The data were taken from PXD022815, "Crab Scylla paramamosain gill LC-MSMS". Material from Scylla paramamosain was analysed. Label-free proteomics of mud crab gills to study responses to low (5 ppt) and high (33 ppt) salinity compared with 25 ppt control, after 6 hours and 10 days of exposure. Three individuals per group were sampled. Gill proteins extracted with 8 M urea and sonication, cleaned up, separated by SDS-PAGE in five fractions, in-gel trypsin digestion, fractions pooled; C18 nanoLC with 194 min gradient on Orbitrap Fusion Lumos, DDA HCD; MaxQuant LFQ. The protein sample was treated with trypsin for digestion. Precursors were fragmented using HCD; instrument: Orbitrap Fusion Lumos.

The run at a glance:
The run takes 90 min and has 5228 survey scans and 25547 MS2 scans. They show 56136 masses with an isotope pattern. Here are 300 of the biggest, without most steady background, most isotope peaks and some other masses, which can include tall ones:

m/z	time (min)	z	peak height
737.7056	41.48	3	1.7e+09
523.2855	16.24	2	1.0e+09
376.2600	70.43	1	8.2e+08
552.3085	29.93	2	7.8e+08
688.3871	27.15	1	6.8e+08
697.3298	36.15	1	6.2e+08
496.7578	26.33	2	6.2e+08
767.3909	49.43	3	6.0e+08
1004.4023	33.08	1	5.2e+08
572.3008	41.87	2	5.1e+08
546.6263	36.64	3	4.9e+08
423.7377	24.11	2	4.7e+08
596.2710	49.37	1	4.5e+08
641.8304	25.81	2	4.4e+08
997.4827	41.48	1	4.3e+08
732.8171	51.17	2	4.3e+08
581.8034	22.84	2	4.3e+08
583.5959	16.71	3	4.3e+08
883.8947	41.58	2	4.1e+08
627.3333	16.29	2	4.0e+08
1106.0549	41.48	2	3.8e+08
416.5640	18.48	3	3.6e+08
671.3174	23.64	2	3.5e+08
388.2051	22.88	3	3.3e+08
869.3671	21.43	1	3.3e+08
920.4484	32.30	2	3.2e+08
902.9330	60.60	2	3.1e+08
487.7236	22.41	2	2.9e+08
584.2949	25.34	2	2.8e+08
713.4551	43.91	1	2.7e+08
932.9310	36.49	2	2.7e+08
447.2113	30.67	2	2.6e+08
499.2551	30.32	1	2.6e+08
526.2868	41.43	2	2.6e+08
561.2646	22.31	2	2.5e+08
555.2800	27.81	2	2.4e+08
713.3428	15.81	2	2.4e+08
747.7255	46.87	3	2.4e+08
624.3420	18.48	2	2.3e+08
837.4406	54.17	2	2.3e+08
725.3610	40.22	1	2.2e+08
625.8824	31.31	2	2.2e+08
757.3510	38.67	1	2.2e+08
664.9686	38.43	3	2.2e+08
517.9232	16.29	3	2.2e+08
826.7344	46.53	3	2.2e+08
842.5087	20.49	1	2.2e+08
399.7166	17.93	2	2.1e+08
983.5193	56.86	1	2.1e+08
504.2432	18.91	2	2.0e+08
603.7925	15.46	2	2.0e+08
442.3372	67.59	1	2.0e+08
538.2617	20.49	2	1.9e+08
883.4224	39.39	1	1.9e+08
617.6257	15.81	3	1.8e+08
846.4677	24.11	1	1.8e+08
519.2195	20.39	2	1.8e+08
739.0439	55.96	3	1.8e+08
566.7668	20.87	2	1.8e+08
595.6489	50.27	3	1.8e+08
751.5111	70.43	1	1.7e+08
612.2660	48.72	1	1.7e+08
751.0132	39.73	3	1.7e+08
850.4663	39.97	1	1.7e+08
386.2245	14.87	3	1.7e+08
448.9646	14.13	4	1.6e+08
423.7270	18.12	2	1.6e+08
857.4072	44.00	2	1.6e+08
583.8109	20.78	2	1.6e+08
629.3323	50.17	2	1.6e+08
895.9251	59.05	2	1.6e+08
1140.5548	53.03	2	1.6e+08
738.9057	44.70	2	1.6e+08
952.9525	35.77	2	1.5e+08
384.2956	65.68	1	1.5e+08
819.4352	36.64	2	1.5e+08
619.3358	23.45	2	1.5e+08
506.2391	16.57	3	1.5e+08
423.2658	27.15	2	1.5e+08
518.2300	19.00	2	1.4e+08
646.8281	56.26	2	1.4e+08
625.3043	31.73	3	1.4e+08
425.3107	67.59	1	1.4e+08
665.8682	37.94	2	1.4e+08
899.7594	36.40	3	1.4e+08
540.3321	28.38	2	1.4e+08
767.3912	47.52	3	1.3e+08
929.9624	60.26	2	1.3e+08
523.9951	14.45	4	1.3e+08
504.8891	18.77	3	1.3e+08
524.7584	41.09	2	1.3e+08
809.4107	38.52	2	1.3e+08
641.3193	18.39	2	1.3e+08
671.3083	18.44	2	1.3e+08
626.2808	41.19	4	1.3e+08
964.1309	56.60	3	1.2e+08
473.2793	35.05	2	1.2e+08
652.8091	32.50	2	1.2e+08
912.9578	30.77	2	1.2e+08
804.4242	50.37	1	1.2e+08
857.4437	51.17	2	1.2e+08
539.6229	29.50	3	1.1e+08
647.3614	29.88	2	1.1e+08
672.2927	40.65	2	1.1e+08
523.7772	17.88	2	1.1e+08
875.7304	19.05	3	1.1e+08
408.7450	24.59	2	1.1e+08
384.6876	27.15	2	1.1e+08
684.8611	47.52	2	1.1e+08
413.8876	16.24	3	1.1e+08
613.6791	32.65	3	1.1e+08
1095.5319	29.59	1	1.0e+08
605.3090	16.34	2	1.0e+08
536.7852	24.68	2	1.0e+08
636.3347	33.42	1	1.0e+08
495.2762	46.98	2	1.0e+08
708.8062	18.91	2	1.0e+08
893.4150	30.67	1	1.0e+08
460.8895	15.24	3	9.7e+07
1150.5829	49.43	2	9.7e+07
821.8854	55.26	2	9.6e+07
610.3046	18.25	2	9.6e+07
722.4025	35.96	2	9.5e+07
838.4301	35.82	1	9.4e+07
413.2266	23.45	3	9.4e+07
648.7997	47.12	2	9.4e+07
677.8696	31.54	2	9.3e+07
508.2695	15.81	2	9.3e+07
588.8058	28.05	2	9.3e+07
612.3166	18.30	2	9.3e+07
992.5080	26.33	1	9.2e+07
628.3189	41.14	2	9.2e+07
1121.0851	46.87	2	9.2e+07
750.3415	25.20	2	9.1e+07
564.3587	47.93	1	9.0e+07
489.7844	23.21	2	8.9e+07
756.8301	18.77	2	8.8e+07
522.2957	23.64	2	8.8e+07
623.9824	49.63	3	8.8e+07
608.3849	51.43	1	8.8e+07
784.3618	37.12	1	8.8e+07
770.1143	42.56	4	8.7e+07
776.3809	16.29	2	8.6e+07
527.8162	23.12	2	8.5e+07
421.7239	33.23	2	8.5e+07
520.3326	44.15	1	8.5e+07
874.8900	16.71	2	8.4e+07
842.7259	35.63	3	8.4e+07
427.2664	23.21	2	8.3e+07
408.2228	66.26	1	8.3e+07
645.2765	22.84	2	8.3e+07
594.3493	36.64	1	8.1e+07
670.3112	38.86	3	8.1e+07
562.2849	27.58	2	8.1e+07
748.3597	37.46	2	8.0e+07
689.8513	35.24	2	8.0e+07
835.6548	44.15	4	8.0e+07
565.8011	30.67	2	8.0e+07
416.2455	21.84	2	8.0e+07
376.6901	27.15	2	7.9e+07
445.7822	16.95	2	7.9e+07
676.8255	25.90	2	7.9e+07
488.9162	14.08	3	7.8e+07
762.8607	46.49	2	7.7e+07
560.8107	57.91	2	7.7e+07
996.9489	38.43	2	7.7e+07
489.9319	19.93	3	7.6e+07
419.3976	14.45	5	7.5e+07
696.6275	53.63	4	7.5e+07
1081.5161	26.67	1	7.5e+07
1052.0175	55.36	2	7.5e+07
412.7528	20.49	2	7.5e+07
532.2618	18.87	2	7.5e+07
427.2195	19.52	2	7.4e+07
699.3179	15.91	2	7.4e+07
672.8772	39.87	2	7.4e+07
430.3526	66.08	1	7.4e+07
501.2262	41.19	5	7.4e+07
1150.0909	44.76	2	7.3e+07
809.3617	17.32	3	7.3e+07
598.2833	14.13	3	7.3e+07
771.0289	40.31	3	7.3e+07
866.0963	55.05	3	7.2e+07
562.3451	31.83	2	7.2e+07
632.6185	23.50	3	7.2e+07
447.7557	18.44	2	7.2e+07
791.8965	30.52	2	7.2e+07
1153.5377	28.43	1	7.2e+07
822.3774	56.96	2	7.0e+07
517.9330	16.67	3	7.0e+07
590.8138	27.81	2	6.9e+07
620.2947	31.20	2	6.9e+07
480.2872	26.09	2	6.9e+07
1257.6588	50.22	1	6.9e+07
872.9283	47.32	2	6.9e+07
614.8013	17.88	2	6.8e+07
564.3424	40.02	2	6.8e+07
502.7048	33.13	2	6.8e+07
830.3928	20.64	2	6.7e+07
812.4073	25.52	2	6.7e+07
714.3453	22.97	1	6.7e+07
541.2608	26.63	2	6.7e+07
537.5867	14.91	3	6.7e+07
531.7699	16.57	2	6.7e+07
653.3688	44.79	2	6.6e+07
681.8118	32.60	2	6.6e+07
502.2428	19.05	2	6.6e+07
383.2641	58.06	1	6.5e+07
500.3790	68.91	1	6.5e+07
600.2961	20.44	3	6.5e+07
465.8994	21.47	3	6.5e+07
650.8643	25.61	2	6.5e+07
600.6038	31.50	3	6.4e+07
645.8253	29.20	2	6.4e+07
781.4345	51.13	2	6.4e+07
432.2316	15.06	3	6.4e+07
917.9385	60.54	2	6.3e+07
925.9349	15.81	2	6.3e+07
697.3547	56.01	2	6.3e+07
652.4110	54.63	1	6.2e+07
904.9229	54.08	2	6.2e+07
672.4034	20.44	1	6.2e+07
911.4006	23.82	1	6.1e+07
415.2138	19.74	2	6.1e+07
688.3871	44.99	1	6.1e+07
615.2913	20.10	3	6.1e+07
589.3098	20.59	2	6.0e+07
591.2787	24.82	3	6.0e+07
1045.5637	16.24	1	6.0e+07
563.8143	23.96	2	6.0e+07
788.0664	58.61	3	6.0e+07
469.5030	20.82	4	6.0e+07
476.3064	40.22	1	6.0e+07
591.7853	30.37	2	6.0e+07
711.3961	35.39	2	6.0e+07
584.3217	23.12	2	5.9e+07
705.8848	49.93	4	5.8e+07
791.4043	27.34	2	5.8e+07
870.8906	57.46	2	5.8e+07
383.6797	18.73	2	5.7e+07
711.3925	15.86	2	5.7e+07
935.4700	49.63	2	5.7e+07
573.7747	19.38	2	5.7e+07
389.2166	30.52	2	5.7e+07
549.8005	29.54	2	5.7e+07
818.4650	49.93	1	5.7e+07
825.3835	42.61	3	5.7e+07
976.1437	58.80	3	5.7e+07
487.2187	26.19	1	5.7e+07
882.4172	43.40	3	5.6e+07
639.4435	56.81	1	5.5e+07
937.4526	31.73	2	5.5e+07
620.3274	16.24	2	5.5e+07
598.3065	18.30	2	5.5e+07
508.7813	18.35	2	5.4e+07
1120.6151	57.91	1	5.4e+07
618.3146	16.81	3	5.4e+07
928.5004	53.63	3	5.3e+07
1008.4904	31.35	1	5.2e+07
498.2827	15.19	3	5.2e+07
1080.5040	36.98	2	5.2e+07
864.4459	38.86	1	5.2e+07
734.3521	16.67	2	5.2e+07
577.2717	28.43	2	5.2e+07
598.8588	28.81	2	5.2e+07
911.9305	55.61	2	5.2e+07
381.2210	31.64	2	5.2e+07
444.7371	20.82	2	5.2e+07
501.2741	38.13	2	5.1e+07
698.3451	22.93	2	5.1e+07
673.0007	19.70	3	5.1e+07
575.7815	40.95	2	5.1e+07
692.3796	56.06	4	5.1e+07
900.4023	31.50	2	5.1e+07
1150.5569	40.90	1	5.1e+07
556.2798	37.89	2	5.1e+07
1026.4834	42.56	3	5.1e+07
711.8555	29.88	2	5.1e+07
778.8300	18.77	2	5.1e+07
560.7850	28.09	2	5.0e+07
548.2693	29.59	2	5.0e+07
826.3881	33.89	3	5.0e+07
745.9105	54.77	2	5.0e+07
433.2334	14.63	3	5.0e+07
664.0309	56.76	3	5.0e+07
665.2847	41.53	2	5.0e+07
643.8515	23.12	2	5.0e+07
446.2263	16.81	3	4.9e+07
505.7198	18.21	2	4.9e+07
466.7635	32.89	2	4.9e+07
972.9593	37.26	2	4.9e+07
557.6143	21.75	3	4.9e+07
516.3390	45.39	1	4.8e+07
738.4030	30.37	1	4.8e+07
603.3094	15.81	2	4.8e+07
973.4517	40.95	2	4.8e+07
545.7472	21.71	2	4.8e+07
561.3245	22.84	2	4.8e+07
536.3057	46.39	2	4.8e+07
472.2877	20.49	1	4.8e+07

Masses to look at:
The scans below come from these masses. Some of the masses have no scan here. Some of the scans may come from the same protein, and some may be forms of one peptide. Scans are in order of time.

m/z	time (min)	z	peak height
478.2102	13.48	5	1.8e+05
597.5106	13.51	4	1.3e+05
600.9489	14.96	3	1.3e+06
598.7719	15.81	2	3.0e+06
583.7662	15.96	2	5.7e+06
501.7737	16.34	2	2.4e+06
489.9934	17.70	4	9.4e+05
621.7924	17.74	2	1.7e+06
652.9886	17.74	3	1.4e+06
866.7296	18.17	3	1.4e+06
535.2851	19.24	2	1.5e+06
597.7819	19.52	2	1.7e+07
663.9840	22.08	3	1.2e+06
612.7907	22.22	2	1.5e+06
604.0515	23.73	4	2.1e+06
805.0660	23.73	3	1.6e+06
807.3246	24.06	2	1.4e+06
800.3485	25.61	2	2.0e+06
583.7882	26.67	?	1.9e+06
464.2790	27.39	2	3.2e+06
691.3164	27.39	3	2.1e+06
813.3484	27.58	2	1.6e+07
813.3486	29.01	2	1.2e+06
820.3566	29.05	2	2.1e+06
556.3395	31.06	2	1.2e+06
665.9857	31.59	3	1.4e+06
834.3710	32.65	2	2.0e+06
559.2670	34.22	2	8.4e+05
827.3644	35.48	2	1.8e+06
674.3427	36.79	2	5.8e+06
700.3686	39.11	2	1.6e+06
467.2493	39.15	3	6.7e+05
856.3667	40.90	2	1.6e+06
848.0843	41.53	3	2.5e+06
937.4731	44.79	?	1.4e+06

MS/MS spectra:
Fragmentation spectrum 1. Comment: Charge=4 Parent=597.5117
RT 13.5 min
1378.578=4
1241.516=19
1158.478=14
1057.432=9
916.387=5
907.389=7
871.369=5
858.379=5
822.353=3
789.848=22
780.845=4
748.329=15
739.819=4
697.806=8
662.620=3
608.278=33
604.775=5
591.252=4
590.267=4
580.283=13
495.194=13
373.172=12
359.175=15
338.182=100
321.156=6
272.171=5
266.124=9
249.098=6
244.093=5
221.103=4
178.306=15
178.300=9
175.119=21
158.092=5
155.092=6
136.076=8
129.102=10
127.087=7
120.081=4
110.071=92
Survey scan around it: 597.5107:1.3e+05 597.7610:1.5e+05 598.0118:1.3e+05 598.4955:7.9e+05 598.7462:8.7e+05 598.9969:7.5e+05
Marked peaks: 110.071 = H immonium, 120.081 = F immonium, 136.076 = Y immonium, 158.092 = y1-NH3, 175.119 = y1, 244.093 = QD internal, 249.098 = b2-NH3, 266.124 = b2, 321.156 = y2-NH3, 338.182 = y2, 373.172 = b6²⁺, 495.194 = b4, 580.283 = a5, 590.267 = b5-H2O, 591.252 = b5-NH3, 604.775 = y9²⁺, 608.278 = b5, 697.806 = y11²⁺, 739.819 = y12-NH3²⁺, 748.329 = y12²⁺, 907.389 = y7-NH3
Putative IDs:
  HQDNLHM(+15.99)TGEFHGREEDYR | 99%

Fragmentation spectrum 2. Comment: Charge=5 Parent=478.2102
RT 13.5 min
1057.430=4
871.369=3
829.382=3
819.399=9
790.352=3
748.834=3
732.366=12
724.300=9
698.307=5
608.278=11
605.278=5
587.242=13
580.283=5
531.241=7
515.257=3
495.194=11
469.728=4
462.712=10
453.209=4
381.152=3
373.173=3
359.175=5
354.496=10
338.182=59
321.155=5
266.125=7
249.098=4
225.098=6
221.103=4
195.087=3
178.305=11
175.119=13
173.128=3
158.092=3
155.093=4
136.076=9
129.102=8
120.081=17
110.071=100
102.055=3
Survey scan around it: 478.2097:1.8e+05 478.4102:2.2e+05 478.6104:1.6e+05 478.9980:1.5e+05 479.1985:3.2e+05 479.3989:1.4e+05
The same neutral mass as scan 1, at another charge and at about the same time. The peaks in common include scan 1's b2, b4, b5, b6²⁺, y1 and y2.
Marked peaks: 102.055 = E immonium, 110.071 = H immonium, 120.081 = F immonium, 136.076 = Y immonium, 158.092 = y1-NH3, 175.119 = y1, 195.087 = HG internal, 249.098 = b2-NH3, 266.125 = b2, 321.155 = y2-NH3, 338.182 = y2, 354.496 = y8³⁺, 373.173 = b6²⁺, 381.152 = b3, 453.209 = y3, 462.712 = y7²⁺, 495.194 = b4, 531.241 = y8²⁺, 580.283 = a5, 608.278 = b5
Putative IDs:
  HQDNLHM(+15.99)TGEFHGREEDYR | 99%

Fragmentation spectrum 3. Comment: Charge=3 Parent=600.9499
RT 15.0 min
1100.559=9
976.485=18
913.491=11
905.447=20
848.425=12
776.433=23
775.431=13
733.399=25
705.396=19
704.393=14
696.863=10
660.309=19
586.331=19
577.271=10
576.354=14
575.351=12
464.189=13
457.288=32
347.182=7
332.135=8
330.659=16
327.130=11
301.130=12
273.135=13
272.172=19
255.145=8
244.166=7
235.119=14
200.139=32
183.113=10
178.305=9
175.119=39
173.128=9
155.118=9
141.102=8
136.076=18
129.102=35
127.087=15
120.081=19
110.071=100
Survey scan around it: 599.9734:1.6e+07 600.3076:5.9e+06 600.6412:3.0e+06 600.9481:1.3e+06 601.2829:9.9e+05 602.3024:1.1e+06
Marked peaks: 110.071 = H immonium, 120.081 = F immonium, 175.119 = y1, 235.119 = b2, 255.145 = y2-NH3, 272.172 = y2, 327.130 = PDN internal, 330.659 = b6-H2O²⁺, 332.135 = b3-H2O, 457.288 = y4, 464.189 = b4, 577.271 = b5, 586.331 = y5, 660.309 = b6-H2O, 733.399 = y6, 848.425 = y7, 905.447 = y8, 976.485 = y9
Putative IDs:
  HPDNLTM(+15.99)AGDFEGKPR | 99%

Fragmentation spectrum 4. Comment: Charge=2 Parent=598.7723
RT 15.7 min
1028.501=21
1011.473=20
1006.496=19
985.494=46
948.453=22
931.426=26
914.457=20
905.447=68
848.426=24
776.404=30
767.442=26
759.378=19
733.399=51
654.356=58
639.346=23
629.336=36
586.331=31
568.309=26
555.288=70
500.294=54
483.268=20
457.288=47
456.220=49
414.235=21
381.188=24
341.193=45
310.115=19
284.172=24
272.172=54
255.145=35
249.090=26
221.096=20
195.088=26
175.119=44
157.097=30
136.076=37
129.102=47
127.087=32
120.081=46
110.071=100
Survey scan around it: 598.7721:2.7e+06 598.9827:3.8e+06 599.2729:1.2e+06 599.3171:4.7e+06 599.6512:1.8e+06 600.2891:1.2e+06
Marked peaks: 120.081 = F immonium, 175.119 = y1, 221.096 = a2, 249.090 = b2, 255.145 = y2-NH3, 272.172 = y2, 483.268 = y4-NH3, 500.294 = y4, 629.336 = y5, 759.378 = y6-NH3, 776.404 = y6, 931.426 = y8-NH3, 948.453 = y8
Putative IDs:
  M(+15.99)TGDFEGK(+43.01)PR | 55%
  (+43.01)-M(+15.99)TGDFEGKPR | 30%
The doubt is over which residue is modified.

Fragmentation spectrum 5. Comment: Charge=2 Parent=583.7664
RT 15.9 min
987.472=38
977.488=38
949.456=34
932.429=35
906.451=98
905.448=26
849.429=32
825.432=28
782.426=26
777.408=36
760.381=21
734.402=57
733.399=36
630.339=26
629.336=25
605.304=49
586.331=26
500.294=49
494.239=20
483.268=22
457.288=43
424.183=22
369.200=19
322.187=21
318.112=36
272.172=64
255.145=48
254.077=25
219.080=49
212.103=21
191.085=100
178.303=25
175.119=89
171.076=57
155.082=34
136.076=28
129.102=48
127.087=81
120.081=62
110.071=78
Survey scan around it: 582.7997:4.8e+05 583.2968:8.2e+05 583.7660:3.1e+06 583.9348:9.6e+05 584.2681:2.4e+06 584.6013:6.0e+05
Compared with scan 3, the neutral mass is about 634.31 Da lighter. The peaks in common include that scan's y1, y2, y4, y5, y6 and y8.
Marked peaks: 120.081 = F immonium, 175.119 = y1, 255.145 = y2-NH3, 272.172 = y2, 457.288 = y4, 586.331 = y5, 733.399 = y6, 905.448 = y8
Putative IDs:
  (+43.01)-M(+15.99)AGDFEGKPR | 60%
  M(+15.99)AGDFEGK(+43.01)PR | 5%
The doubt is over which residue is modified.

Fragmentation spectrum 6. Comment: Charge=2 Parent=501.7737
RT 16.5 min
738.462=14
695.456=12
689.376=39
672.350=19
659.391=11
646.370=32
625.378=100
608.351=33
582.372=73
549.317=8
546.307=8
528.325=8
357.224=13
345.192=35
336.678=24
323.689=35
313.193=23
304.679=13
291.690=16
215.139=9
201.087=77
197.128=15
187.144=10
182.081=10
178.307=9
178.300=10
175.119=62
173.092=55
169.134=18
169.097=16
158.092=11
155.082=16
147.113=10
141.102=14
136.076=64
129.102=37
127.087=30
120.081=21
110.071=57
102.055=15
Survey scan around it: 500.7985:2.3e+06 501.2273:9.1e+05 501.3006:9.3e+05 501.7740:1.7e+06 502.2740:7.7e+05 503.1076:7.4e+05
Marked peaks: 102.055 = E immonium, 158.092 = y1-NH3, 173.092 = a2, 175.119 = y1, 201.087 = b2, 313.193 = y5-CH4SO²⁺, 336.678 = y5-NH3²⁺, 345.192 = y5²⁺, 357.224 = y3-CH4SO, 528.325 = y4-CH4SO, 625.378 = y5-CH4SO, 672.350 = y5-NH3, 689.376 = y5, 738.462 = y6-CH4SO
Putative IDs:
  AEIPK(+43.01)M(+15.99)VR | 35%

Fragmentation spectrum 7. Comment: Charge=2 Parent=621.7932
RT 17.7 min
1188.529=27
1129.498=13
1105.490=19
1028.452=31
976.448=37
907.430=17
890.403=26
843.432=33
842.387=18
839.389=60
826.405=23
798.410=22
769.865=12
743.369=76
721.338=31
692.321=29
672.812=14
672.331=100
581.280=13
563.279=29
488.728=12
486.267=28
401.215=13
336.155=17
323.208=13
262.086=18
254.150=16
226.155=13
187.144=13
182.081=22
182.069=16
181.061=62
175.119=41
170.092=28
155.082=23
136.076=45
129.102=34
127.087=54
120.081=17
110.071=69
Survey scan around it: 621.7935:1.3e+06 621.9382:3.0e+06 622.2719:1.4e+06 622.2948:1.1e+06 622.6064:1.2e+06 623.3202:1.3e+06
Marked peaks: none
Putative IDs: not identified

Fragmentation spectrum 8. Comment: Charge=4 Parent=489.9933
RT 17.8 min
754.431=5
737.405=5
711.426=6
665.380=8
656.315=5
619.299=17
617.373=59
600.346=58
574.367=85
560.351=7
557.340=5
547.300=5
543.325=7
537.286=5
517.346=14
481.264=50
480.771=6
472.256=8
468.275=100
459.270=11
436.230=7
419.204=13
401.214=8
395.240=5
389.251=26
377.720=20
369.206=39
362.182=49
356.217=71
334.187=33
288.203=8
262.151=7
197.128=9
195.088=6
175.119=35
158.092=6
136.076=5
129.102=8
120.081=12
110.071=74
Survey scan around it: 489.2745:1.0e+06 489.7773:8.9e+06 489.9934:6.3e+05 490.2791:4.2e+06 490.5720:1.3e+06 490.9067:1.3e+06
Marked peaks: 120.081 = F immonium, 158.092 = y1-NH3, 175.119 = y1, 401.214 = y3, 472.256 = y4, 619.299 = b11²⁺
Putative IDs:
  RPSDNLRPEGDFTAPER | 90%

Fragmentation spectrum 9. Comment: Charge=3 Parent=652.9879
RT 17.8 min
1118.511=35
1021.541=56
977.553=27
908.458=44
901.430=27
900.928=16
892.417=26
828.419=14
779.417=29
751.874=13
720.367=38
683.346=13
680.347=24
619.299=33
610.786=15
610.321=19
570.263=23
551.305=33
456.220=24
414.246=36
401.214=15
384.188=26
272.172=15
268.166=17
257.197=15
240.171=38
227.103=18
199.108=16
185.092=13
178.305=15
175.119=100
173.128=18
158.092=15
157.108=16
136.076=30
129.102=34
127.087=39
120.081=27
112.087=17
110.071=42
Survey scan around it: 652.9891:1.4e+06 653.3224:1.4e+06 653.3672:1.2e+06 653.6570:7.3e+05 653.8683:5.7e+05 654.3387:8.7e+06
Same neutral mass as scan 8, at another charge and at about the same time. Recurring here: scan 8's b11²⁺, y1 and y3.
Marked peaks: 112.087 = R-NH3 immonium, 120.081 = F immonium, 157.108 = y1-H2O, 158.092 = y1-NH3, 175.119 = y1, 384.188 = y3-NH3, 401.214 = y3, 456.220 = b4, 570.263 = b5, 610.786 = b11-NH3²⁺, 619.299 = b11²⁺, 683.346 = b6, 720.367 = y6, 892.417 = y8, 900.928 = y16²⁺, 901.430 = y16²⁺ M+1, 1118.511 = y10
Putative IDs:
  RPSDNLRPEGDFTAPER | 99%

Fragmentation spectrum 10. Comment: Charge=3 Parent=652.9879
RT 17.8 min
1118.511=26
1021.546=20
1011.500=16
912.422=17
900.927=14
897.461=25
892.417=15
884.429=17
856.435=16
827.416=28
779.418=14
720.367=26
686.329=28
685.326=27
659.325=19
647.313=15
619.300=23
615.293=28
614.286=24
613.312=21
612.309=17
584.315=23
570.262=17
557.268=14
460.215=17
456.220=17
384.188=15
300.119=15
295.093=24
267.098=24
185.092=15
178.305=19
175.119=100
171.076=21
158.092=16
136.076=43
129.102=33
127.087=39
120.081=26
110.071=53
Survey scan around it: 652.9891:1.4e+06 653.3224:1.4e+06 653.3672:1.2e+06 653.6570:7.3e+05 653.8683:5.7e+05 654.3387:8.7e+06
Same precursor as scan 9 and at about the same time. The peaks in common include scan 9's b4, b5, b11²⁺, y1, y6, y8, y10 and y16²⁺.
Marked peaks: 120.081 = F immonium, 158.092 = y1-NH3, 175.119 = y1, 300.119 = PSD internal, 384.188 = y3-NH3, 456.220 = b4, 570.262 = b5, 619.300 = b11²⁺, 647.313 = parent-NH3³⁺, 720.367 = y6, 892.417 = y8, 900.927 = y16²⁺, 1118.511 = y10
Putative IDs:
  RPSDNLRPEGDFTAPER | 99%

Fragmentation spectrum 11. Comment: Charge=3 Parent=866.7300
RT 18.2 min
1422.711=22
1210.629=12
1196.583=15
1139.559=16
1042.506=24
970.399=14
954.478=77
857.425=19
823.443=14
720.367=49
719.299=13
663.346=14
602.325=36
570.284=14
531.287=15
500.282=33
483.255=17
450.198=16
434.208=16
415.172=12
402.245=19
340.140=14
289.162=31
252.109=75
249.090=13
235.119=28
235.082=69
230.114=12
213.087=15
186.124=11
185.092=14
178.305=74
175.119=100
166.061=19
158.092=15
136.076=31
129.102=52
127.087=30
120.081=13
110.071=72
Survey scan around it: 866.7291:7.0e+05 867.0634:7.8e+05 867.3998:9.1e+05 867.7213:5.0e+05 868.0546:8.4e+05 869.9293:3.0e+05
Marked peaks: none
Putative IDs: unknown

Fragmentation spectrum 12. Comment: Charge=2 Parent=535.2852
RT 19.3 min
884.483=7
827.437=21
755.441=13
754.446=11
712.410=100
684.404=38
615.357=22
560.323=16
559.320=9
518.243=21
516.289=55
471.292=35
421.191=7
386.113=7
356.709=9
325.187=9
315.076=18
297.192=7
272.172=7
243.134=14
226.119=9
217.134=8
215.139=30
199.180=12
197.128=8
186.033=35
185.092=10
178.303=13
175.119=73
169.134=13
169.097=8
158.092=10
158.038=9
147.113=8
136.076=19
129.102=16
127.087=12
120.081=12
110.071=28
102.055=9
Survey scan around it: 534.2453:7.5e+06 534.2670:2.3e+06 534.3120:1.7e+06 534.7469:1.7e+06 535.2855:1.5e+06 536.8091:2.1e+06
Marked peaks: 102.055 = E immonium, 158.092 = y1-NH3, 169.134 = PV-CO internal, 175.119 = y1, 197.128 = PV internal, 215.139 = a2, 243.134 = b2, 356.709 = y7²⁺, 516.289 = y5, 615.357 = y6, 712.410 = y7, 827.437 = y8
Putative IDs:
  LEDPVGGVQR | 99%

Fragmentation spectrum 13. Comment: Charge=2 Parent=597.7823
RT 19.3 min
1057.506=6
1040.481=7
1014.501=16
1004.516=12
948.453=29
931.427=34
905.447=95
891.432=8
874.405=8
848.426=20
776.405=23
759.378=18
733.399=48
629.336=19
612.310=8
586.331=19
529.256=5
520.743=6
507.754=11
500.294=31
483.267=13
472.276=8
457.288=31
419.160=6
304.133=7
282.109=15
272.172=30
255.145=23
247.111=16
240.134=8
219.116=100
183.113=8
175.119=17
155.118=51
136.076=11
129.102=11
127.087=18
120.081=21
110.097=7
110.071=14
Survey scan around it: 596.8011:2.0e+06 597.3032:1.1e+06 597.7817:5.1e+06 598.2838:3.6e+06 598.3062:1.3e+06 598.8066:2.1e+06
Marked peaks: 120.081 = F immonium, 175.119 = y1, 183.113 = b2-CH4SO, 219.116 = a2, 240.134 = b3-CH4SO, 247.111 = b2, 255.145 = y2-NH3, 272.172 = y2, 304.133 = b3, 419.160 = b4, 483.267 = y4-NH3, 500.294 = y4, 612.310 = y5-NH3, 629.336 = y5, 759.378 = y6-NH3, 776.405 = y6, 874.405 = y7-NH3, 891.432 = y7, 931.427 = y8-NH3, 948.453 = y8
Putative IDs:
  M(+15.99)VGDFEGK(+43.01)PR | 85%

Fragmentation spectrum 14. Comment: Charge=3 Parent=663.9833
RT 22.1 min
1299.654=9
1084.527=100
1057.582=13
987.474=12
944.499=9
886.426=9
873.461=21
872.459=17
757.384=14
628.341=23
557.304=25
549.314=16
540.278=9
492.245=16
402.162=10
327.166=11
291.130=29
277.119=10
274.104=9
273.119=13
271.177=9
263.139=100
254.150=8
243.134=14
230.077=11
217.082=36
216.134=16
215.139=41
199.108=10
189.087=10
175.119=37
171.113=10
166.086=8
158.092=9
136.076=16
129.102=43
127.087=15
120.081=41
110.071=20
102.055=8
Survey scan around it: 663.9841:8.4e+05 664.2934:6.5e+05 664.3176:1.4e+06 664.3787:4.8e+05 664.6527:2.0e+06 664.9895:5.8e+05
Marked peaks: 102.055 = E immonium, 120.081 = F immonium, 158.092 = y1-NH3, 171.113 = PT-CO internal, 175.119 = y1, 189.087 = ES-CO internal, 199.108 = PT internal, 215.139 = a2, 216.134 = SK internal, 217.082 = ES internal, 243.134 = b2, 254.150 = PVG internal, 277.119 = FE internal, 492.245 = FESK internal, 540.278 = y5-NH3, 557.304 = y5, 628.341 = y6, 757.384 = y7, 886.426 = y8, 987.474 = y9, 1084.527 = y10, 1299.654 = y12
Putative IDs:
  LEGDFESKPTEEAPVGER | 99%

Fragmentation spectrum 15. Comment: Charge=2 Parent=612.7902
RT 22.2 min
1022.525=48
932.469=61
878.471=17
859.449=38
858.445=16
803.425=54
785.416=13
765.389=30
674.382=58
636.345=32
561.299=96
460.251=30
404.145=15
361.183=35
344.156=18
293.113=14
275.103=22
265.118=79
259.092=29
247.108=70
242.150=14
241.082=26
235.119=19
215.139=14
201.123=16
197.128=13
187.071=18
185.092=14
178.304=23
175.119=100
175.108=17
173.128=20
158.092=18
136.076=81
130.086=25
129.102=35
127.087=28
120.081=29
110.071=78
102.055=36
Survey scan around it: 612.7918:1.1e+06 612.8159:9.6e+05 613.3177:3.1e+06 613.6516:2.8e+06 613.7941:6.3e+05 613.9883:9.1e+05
Marked peaks: 102.055 = a1, 136.076 = Y immonium, 158.092 = y1-NH3, 173.128 = TV-CO internal, 175.119 = y1, 187.071 = GE internal, 197.128 = IT-H2O internal, 201.123 = TV internal, 215.139 = IT internal, 241.082 = EE-H2O internal, 259.092 = EE internal, 265.118 = a2, 275.103 = b2-H2O, 293.113 = b2, 344.156 = y3-NH3, 361.183 = y3, 404.145 = b3-H2O, 460.251 = y4, 561.299 = y5, 674.382 = y6, 785.416 = y7-H2O, 803.425 = y7, 932.469 = y8
Putative IDs:
  EYEEITVGER | 95%

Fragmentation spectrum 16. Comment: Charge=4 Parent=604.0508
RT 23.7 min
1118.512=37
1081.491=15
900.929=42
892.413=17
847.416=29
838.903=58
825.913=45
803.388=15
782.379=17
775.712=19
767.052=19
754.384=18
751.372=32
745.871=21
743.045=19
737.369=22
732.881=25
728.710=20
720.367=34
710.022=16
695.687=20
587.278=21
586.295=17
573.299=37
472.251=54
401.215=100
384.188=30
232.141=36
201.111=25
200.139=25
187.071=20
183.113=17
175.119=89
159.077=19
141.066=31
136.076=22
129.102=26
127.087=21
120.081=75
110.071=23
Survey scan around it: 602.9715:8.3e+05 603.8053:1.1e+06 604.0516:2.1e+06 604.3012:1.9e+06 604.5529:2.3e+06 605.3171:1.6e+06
Against scan 8, the neutral mass is about 456.23 Da heavier. The peaks in common include scan 8's y1, y3 and y4. Shifted by that mass, divided by the ion's charge: scan 8's b11²⁺ to 847.416 (b15²⁺ here).
Marked peaks: 120.081 = F immonium, 159.077 = a2, 175.119 = y1, 187.071 = b2, 201.111 = y3²⁺, 384.188 = y3-NH3, 401.215 = y3, 472.251 = y4, 573.299 = y5, 586.295 = y20⁴⁺, 710.022 = y18³⁺, 720.367 = y6, 743.045 = y19³⁺, 751.372 = y13²⁺, 838.903 = b15-NH3²⁺, 847.416 = b15²⁺, 892.413 = y8, 900.929 = y16²⁺, 1118.512 = y10
Putative IDs:
  ADVK(+43.01)RPSDNLRPEGDFTAPER | 65%
  (+43.01)-ADVKRPSDNLRPEGDFTAPER | 10%
The doubt is over which residue is modified.

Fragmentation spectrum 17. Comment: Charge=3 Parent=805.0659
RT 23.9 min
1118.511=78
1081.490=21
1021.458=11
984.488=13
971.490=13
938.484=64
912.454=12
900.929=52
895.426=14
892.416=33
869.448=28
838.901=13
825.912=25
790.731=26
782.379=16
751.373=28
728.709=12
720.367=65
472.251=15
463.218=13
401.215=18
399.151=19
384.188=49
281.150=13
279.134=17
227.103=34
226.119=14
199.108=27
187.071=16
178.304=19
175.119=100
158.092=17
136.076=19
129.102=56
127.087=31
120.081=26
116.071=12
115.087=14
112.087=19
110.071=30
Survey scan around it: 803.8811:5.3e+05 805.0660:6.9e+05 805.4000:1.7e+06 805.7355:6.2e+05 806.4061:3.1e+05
Relative to scan 8, the neutral mass is about 456.23 Da heavier. Shared peaks include that scan's y1, y3 and y4.
Marked peaks: 112.087 = R-NH3 immonium, 120.081 = F immonium, 158.092 = y1-NH3, 175.119 = y1, 187.071 = b2, 199.108 = PE-CO internal, 227.103 = PE internal, 384.188 = y3-NH3, 399.151 = PEGD internal, 401.215 = y3, 472.251 = y4, 720.367 = y6, 751.373 = y13²⁺, 838.901 = b15-NH3²⁺, 892.416 = y8, 895.426 = b8-NH3, 900.929 = y16²⁺, 912.454 = b8, 1021.458 = y9, 1118.511 = y10
Putative IDs:
  ADVK(+43.01)RPSDNLRPEGDFTAPER | 85%

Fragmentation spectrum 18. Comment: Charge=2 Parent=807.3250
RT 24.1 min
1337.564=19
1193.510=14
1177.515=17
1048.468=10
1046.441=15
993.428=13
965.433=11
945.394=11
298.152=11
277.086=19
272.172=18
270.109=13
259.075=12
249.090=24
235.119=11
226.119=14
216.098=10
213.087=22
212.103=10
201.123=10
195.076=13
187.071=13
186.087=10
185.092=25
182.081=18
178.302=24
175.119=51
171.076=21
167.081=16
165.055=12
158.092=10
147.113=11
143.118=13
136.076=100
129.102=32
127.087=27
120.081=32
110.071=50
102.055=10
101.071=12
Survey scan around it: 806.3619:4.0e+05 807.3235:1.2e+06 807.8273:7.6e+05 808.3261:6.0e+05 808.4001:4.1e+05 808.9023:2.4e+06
Marked peaks: 102.055 = E immonium, 120.081 = F immonium, 136.076 = Y immonium, 182.081 = y1, 213.087 = b2-CH4SO, 249.090 = a2, 259.075 = b2-H2O, 270.109 = b3-CH4SO, 277.086 = b2, 945.394 = y7, 1046.441 = y8, 1193.510 = y9, 1337.564 = y11
Putative IDs:
  M(+15.99)EGSFTGREEEYY | 90%

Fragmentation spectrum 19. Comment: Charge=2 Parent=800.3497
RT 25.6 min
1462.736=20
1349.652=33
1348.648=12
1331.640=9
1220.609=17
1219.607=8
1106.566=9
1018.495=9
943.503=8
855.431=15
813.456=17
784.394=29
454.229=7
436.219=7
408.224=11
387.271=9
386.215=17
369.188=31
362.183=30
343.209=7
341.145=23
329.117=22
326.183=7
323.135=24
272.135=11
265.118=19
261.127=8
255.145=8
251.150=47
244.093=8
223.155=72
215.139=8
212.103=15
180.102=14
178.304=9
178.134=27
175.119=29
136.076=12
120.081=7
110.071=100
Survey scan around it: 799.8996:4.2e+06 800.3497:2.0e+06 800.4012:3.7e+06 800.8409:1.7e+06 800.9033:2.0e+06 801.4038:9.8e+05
Marked peaks: 120.081 = F immonium, 136.076 = Y immonium, 175.119 = y1, 255.145 = y2-NH3, 326.183 = y3-NH3, 343.209 = y3, 784.394 = y8, 855.431 = y9, 1018.495 = y10
Putative IDs:
  M(+15.99)DGDFYAPSAGEAPR | 80%

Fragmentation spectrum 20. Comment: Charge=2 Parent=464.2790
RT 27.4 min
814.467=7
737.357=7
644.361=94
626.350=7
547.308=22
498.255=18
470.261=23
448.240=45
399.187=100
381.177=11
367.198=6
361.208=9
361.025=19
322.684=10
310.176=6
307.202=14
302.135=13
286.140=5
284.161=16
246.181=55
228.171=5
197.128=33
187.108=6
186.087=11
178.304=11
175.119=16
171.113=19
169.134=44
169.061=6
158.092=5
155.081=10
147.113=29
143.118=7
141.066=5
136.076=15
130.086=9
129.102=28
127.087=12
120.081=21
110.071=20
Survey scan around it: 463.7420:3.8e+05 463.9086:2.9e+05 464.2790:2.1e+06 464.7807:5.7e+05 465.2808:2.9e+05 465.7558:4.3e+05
Marked peaks: 129.102 = y1-H2O, 130.086 = y1-NH3, 143.118 = a2, 147.113 = y1, 171.113 = b2, 228.171 = y2-H2O, 246.181 = y2, 284.161 = PVS internal, 302.135 = VSD internal, 322.684 = y6²⁺, 361.208 = y3, 399.187 = PVSD internal, 448.240 = y4, 498.255 = PVSDV internal, 547.308 = y5, 626.350 = y6-H2O, 644.361 = y6, 814.467 = y8
Putative IDs:
  LGIPVSDVK | 99%

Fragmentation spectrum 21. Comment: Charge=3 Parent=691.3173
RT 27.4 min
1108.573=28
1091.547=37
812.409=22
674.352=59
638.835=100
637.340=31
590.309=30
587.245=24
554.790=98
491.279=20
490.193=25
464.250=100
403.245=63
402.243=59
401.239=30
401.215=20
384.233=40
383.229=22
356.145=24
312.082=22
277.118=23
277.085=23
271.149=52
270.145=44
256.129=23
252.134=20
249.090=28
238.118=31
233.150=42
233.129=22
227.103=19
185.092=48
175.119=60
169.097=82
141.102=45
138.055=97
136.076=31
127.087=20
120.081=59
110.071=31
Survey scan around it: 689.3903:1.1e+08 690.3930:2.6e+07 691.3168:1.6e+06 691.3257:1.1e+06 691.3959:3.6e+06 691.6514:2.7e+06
Marked peaks: 120.081 = F immonium, 175.119 = y1, 249.090 = a2, 277.085 = b2, 356.145 = PEE internal, 401.215 = y3, 554.790 = y9²⁺, 590.309 = y10²⁺, 637.340 = y5-NH3, 638.835 = y11²⁺, 674.352 = y12²⁺, 812.409 = y14²⁺, 1091.547 = y9-NH3, 1108.573 = y9
Putative IDs:
  M(+15.99)EGDFEAPAPEEVPRPER | 90%

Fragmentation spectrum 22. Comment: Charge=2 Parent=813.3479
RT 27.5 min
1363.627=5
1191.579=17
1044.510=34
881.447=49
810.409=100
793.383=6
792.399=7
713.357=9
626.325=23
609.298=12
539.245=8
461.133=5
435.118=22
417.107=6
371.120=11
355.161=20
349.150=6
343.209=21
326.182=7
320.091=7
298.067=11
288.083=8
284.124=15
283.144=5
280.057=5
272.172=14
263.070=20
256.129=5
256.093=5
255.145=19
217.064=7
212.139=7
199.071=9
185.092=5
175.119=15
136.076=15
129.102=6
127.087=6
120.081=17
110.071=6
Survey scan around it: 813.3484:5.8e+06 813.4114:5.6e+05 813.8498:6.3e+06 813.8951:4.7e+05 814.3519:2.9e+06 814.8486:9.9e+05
Marked peaks: 120.081 = F immonium, 136.076 = Y immonium, 175.119 = y1, 185.092 = PS internal, 199.071 = b2-CH4SO, 255.145 = y2-NH3, 256.093 = b3-CH4SO, 256.129 = APS internal, 263.070 = b2, 272.172 = y2, 284.124 = PGE internal, 288.083 = DGD internal, 320.091 = b3, 326.182 = y3-NH3, 343.209 = y3, 355.161 = PGEA internal, 371.120 = b4-CH4SO, 417.107 = b4-H2O, 435.118 = b4, 539.245 = PSPGEA internal, 609.298 = y6-NH3, 626.325 = y6, 713.357 = y7, 792.399 = y8-H2O, 793.383 = y8-NH3, 810.409 = y8, 881.447 = y9, 1044.510 = y10, 1191.579 = y11, 1363.627 = y13
Putative IDs:
  M(+15.99)DGDFYAPSPGEAPR | 99%

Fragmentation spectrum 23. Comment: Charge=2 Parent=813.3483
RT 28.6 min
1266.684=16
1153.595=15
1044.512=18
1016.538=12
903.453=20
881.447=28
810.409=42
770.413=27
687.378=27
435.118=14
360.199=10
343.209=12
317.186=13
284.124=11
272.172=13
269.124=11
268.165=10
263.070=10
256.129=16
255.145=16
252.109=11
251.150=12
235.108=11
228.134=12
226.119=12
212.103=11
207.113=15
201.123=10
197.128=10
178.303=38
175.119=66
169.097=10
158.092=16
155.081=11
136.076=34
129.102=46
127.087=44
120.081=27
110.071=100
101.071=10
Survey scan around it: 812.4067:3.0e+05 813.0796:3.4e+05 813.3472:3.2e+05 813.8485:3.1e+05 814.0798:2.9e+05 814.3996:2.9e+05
The same precursor as scan 22. Recurring here: scan 22's b2, b4, y1, y2, y3, y8, y9 and y10.
Marked peaks: 120.081 = F immonium, 136.076 = Y immonium, 158.092 = y1-NH3, 175.119 = y1, 255.145 = y2-NH3, 256.129 = APS internal, 263.070 = b2, 272.172 = y2, 284.124 = PGE internal, 343.209 = y3, 435.118 = b4, 810.409 = y8, 881.447 = y9, 1044.512 = y10
Putative IDs:
  M(+15.99)DGDFYAPSPGEAPR | 99%

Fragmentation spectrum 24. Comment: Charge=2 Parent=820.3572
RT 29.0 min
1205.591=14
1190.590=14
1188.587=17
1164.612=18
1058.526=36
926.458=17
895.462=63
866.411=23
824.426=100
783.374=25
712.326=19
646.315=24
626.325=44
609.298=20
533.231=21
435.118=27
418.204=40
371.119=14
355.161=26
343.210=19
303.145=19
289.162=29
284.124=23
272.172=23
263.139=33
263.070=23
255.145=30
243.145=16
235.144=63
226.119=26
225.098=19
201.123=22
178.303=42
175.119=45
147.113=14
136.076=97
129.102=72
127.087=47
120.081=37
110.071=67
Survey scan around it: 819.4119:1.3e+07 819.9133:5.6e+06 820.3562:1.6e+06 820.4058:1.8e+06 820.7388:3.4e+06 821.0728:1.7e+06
Marked peaks: 120.081 = F immonium, 136.076 = Y immonium, 175.119 = y1, 255.145 = y2-NH3, 263.070 = b2, 272.172 = y2, 284.124 = PGE internal, 343.210 = y3, 355.161 = PGEA internal, 371.119 = b4-CH4SO, 435.118 = b4, 609.298 = y6-NH3, 626.325 = y6, 824.426 = y8, 895.462 = y9, 1058.526 = y10, 1205.591 = y11
Putative IDs:
  M(+15.99)DGDFYAPTPGEAPR | 99%

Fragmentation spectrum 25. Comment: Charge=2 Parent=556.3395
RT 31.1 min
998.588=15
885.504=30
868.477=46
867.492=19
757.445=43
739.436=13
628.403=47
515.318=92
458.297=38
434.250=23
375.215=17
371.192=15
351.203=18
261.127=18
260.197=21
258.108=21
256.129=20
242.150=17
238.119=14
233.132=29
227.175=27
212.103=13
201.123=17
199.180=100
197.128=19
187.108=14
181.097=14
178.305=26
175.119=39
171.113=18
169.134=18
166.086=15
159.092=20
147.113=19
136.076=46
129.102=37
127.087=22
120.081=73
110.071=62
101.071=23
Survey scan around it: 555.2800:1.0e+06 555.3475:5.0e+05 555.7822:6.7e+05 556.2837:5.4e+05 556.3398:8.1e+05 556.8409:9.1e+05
Marked peaks: 101.071 = Q immonium, 129.102 = y1-H2O, 147.113 = y1, 171.113 = IG internal, 199.180 = a2, 227.175 = b2, 238.119 = GPT-H2O internal, 242.150 = LQ internal, 256.129 = GPT internal, 258.108 = QE internal, 260.197 = y2, 371.192 = LQE internal, 434.250 = y8-H2O²⁺, 458.297 = y4, 515.318 = y5, 628.403 = y6, 739.436 = y7-H2O, 757.445 = y7, 867.492 = y8-H2O, 868.477 = y8-NH3, 885.504 = y8, 998.588 = y9
Putative IDs:
  ILQEIGPTLK | 99%

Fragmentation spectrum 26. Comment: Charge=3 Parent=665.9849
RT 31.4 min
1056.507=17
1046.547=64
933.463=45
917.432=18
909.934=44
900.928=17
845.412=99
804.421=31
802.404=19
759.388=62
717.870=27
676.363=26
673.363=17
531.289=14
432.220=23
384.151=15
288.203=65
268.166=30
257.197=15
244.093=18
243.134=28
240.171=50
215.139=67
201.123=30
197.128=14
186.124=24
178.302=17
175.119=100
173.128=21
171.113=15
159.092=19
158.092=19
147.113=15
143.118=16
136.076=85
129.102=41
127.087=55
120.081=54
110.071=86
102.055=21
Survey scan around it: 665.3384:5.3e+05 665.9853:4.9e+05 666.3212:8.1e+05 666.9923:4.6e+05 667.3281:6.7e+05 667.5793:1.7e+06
Marked peaks: 102.055 = E immonium, 120.081 = F immonium, 158.092 = y1-NH3, 175.119 = y1, 215.139 = a2, 243.134 = b2, 432.220 = y4, 531.289 = y5, 673.363 = y7, 717.870 = y13²⁺, 802.404 = y8, 917.432 = y9, 1056.507 = y10-NH3
Putative IDs:
  LEGDM(+15.99)TFIRDEAAVAGER | 90%

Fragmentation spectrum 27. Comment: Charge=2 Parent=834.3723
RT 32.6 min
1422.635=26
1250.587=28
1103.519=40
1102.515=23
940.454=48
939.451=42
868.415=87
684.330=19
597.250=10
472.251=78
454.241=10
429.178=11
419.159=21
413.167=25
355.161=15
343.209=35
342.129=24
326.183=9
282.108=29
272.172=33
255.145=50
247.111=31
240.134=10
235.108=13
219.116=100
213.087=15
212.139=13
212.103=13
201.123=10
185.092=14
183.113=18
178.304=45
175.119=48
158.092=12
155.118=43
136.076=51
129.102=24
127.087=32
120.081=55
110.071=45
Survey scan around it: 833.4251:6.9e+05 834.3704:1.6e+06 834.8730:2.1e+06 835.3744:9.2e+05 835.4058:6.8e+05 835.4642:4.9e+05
Marked peaks: 120.081 = F immonium, 136.076 = Y immonium, 158.092 = y1-NH3, 175.119 = y1, 183.113 = b2-CH4SO, 185.092 = PS internal, 213.087 = PD internal, 219.116 = a2, 235.108 = YA internal, 240.134 = b3-CH4SO, 247.111 = b2, 255.145 = y2-NH3, 272.172 = y2, 326.183 = y3-NH3, 342.129 = PDE internal, 343.209 = y3, 355.161 = b4-CH4SO, 413.167 = PDEA internal, 419.159 = b4, 454.241 = y4-H2O, 472.251 = y4, 597.250 = PSPDEA internal, 684.330 = y6, 868.415 = y8, 939.451 = y9, 940.454 = y9 M+1, 1102.515 = y10
Putative IDs:
  M(+15.99)VGDFYAPSPDEAPR | 99%

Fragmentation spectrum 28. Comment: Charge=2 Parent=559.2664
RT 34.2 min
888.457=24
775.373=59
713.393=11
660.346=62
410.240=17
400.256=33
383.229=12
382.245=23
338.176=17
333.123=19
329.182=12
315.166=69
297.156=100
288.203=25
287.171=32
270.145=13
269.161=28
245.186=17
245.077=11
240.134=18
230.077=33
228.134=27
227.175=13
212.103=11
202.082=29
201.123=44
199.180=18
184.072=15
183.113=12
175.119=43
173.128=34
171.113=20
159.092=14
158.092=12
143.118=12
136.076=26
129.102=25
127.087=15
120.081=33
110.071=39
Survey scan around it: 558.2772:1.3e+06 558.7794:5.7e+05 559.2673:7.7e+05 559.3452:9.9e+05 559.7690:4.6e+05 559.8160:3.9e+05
Marked peaks: 158.092 = y1-NH3, 159.092 = W immonium, 175.119 = y1, 202.082 = a2, 230.077 = b2, 288.203 = y2, 315.166 = a3, 660.346 = y5, 775.373 = y6, 888.457 = y7
Putative IDs:
  NDIDGWEIR | 99%

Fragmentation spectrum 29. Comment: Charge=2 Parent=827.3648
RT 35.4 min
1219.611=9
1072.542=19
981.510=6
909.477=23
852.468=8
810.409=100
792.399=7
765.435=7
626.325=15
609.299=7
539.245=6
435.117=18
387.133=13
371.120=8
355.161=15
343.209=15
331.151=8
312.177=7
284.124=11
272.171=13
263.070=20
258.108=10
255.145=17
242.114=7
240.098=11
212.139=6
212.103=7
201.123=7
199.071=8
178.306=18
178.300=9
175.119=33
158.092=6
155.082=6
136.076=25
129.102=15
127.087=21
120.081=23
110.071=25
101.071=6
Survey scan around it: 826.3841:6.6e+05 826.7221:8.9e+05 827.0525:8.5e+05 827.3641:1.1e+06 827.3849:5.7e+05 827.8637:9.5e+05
Marked peaks: 120.081 = F immonium, 127.087 = PG-CO internal, 136.076 = Y immonium, 155.082 = PG internal, 158.092 = y1-NH3, 175.119 = y1, 199.071 = b2-CH4SO, 240.098 = GEA-H2O internal, 242.114 = SPG internal, 255.145 = y2-NH3, 258.108 = GEA internal, 263.070 = b2, 272.171 = y2, 284.124 = PGE internal, 343.209 = y3, 355.161 = PGEA internal, 371.120 = b4-CH4SO, 435.117 = b4, 539.245 = PSPGEA internal, 609.299 = y6-NH3, 626.325 = y6, 792.399 = y8-H2O, 810.409 = y8, 909.477 = y9, 1072.542 = y10, 1219.611 = y11
Putative IDs:
  M(+15.99)DGDFYVPSPGEAPR | 99%

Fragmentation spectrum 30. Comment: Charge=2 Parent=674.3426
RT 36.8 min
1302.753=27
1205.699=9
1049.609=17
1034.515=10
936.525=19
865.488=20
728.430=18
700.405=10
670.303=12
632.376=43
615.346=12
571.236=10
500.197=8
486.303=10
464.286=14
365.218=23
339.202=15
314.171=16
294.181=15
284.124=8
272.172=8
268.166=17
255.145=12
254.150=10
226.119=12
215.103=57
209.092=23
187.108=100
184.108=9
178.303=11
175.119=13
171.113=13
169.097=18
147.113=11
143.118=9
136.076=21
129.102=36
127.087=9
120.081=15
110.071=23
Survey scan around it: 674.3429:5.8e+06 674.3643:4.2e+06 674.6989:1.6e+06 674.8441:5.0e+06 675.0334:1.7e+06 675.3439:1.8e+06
Marked peaks: 120.081 = F immonium, 129.102 = y1-H2O, 143.118 = VA-CO internal, 147.113 = y1, 169.097 = PA internal, 171.113 = VA internal, 187.108 = a2, 215.103 = b2, 268.166 = PAV internal, 284.124 = DPA internal, 294.181 = y2, 314.171 = b3, 339.202 = PAVA internal, 365.218 = y3, 464.286 = y4, 615.346 = y6-NH3, 632.376 = y6, 1034.515 = y10
Putative IDs:
  DVVATDDPAVAFK | 99%
Probably mixed in: NKYDTPPGVLAHLETLPR [z=3] - 175.119 = y1, 272.172 = y2, 486.303 = y4, 728.430 = y6, 865.488 = y7, 936.525 = y8, 1049.609 = y9, 1205.699 = y11, 1302.753 = y12

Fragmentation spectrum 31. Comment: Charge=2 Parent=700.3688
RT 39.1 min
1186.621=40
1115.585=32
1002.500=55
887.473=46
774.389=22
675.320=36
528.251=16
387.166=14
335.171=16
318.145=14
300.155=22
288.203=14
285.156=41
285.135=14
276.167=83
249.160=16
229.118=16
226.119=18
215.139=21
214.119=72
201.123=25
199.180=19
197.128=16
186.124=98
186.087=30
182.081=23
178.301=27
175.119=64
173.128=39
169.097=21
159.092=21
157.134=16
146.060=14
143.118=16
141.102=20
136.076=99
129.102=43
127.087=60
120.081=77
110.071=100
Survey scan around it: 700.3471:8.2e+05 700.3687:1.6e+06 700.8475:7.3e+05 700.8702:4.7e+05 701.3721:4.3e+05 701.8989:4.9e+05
Marked peaks: 110.071 = H immonium, 120.081 = F immonium, 175.119 = y1, 186.124 = a2, 201.123 = ID-CO internal, 214.119 = b2, 229.118 = ID internal, 276.167 = y2, 285.135 = FH internal, 285.156 = b3, 300.155 = AID internal, 528.251 = y4, 675.320 = y5, 774.389 = y6, 887.473 = y7, 1002.500 = y8, 1115.585 = y9, 1186.621 = y10
Putative IDs:
  NVAIDLVFHDTR | 99%

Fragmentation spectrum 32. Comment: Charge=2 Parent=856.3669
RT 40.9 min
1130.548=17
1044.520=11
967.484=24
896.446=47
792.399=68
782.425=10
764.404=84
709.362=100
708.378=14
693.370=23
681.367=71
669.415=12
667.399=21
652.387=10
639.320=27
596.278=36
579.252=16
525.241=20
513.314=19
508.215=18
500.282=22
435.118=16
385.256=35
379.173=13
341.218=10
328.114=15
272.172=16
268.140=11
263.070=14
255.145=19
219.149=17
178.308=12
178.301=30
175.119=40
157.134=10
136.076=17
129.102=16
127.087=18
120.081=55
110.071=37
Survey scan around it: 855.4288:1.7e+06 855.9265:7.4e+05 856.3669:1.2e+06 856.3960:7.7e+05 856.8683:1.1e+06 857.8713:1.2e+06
Marked peaks: 120.081 = F immonium, 136.076 = Y immonium, 175.119 = y1, 255.145 = y2-NH3, 263.070 = b2, 272.172 = y2, 328.114 = PDD internal, 385.256 = y3, 435.118 = b4, 500.282 = y4, 896.446 = y8, 967.484 = y9, 1130.548 = y10
Putative IDs:
  M(+15.99)DGDFYAPSPDDLPR | 99%

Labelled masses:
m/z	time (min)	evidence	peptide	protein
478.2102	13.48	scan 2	HQDNLHM(+15.99)TGEFHGREEDYR	Titin-like (A0AAW0TA07)
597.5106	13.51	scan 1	HQDNLHM(+15.99)TGEFHGREEDYR	Titin-like (A0AAW0TA07)
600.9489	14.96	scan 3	HPDNLTM(+15.99)AGDFEGKPR	Titin-like (A0AAW0TA07)
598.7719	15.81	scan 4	M(+15.99)TGDFEGK(+43.01)PR (site uncertain)	Titin-like (A0AAW0TA07)
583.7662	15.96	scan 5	(+43.01)-M(+15.99)AGDFEGKPR (uncertain)	Titin-like (A0AAW0TA07), if the peptide is right
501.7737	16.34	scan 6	AEIPK(+43.01)M(+15.99)VR (only a guess)	Sushi, von Willebrand factor type A, EGF and pentraxin domain-containing protein 1 (A0AAW0UWV9), if the peptide is right
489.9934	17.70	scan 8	RPSDNLRPEGDFTAPER	Titin-like (A0AAW0TA07)
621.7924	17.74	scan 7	unknown	-
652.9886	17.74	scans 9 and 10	RPSDNLRPEGDFTAPER	Titin-like (A0AAW0TA07)
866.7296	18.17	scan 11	unknown	-
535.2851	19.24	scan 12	LEDPVGGVQR	Sushi, von Willebrand factor type A, EGF and pentraxin domain-containing protein 1 (A0AAW0UWV9)
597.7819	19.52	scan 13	M(+15.99)VGDFEGK(+43.01)PR	Titin-like (A0AAW0TA07)
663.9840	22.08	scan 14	LEGDFESKPTEEAPVGER	Titin-like (A0AAW0TA07)
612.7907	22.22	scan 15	EYEEITVGER	Titin-like (A0AAW0TA07)
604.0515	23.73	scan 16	ADVK(+43.01)RPSDNLRPEGDFTAPER (uncertain)	Titin-like (A0AAW0TA07), if the peptide is right
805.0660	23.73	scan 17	ADVK(+43.01)RPSDNLRPEGDFTAPER	Titin-like (A0AAW0TA07)
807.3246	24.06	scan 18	M(+15.99)EGSFTGREEEYY	Titin-like (A0AAW0TA07)
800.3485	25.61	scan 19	M(+15.99)DGDFYAPSAGEAPR (uncertain)	Titin-like (A0AAW0TA07), if the peptide is right
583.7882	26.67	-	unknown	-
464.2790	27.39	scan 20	LGIPVSDVK	Malate dehydrogenase (A0AAW0TZ56)
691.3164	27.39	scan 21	M(+15.99)EGDFEAPAPEEVPRPER	Titin-like (A0AAW0TA07)
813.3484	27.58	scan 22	M(+15.99)DGDFYAPSPGEAPR	Titin-like (A0AAW0TA07)
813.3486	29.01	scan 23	M(+15.99)DGDFYAPSPGEAPR	Titin-like (A0AAW0TA07)
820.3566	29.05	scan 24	M(+15.99)DGDFYAPTPGEAPR	Titin-like (A0AAW0TA07)
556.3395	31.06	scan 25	ILQEIGPTLK	Cytochrome c oxidase subunit 5A, mitochondrial (A0AAW0UPW0)
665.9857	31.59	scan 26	LEGDM(+15.99)TFIRDEAAVAGER	Titin-like (A0AAW0TA07)
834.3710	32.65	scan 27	M(+15.99)VGDFYAPSPDEAPR	a variant or close relative of Titin-like (A0AAW0TA07)
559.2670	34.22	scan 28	NDIDGWEIR	Cytochrome c oxidase subunit 5A, mitochondrial (A0AAW0UPW0)
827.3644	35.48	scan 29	M(+15.99)DGDFYVPSPGEAPR	Titin-like (A0AAW0TA07)
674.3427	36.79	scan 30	DVVATDDPAVAFK	Malate dehydrogenase (A0AAW0TZ56)
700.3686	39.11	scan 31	NVAIDLVFHDTR	Sushi, von Willebrand factor type A, EGF and pentraxin domain-containing protein 1 (A0AAW0UWV9)
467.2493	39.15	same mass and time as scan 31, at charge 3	NVAIDLVFHDTR	Sushi, von Willebrand factor type A, EGF and pentraxin domain-containing protein 1 (A0AAW0UWV9)
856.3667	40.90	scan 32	M(+15.99)DGDFYAPSPDDLPR	Titin-like (A0AAW0TA07)
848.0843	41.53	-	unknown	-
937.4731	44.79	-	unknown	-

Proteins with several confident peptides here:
- Scans 1, 2, 3, 4, 8, 9, 10, 13, 14, 15, 17, 18, 21, 22, 23, 24, 26, 27, 29 and 32: 16 peptides of Titin-like (O3P69_009309, A0AAW0TA07) or of its close relatives. Scans 5, 16 and 19 may belong here too.
- Scans 12 and 31: 2 peptides of Sushi, von Willebrand factor type A, EGF and pentraxin domain-containing protein 1 (O3P69_007593, A0AAW0UWV9). These scans cover residues 47-58 and 1179-1188 of its 1861 residues. Scan 6 may belong here too.
- Scans 20 and 30: 2 peptides of Malate dehydrogenase (O3P69_013232, A0AAW0TZ56). These scans cover residues 67-79 and 171-179 of its 332 residues.
- Scans 25 and 28: 2 peptides of Cytochrome c oxidase subunit 5A, mitochondrial (O3P69_002780, A0AAW0UPW0). These scans cover residues 88-96 and 152-161 of its 185 residues.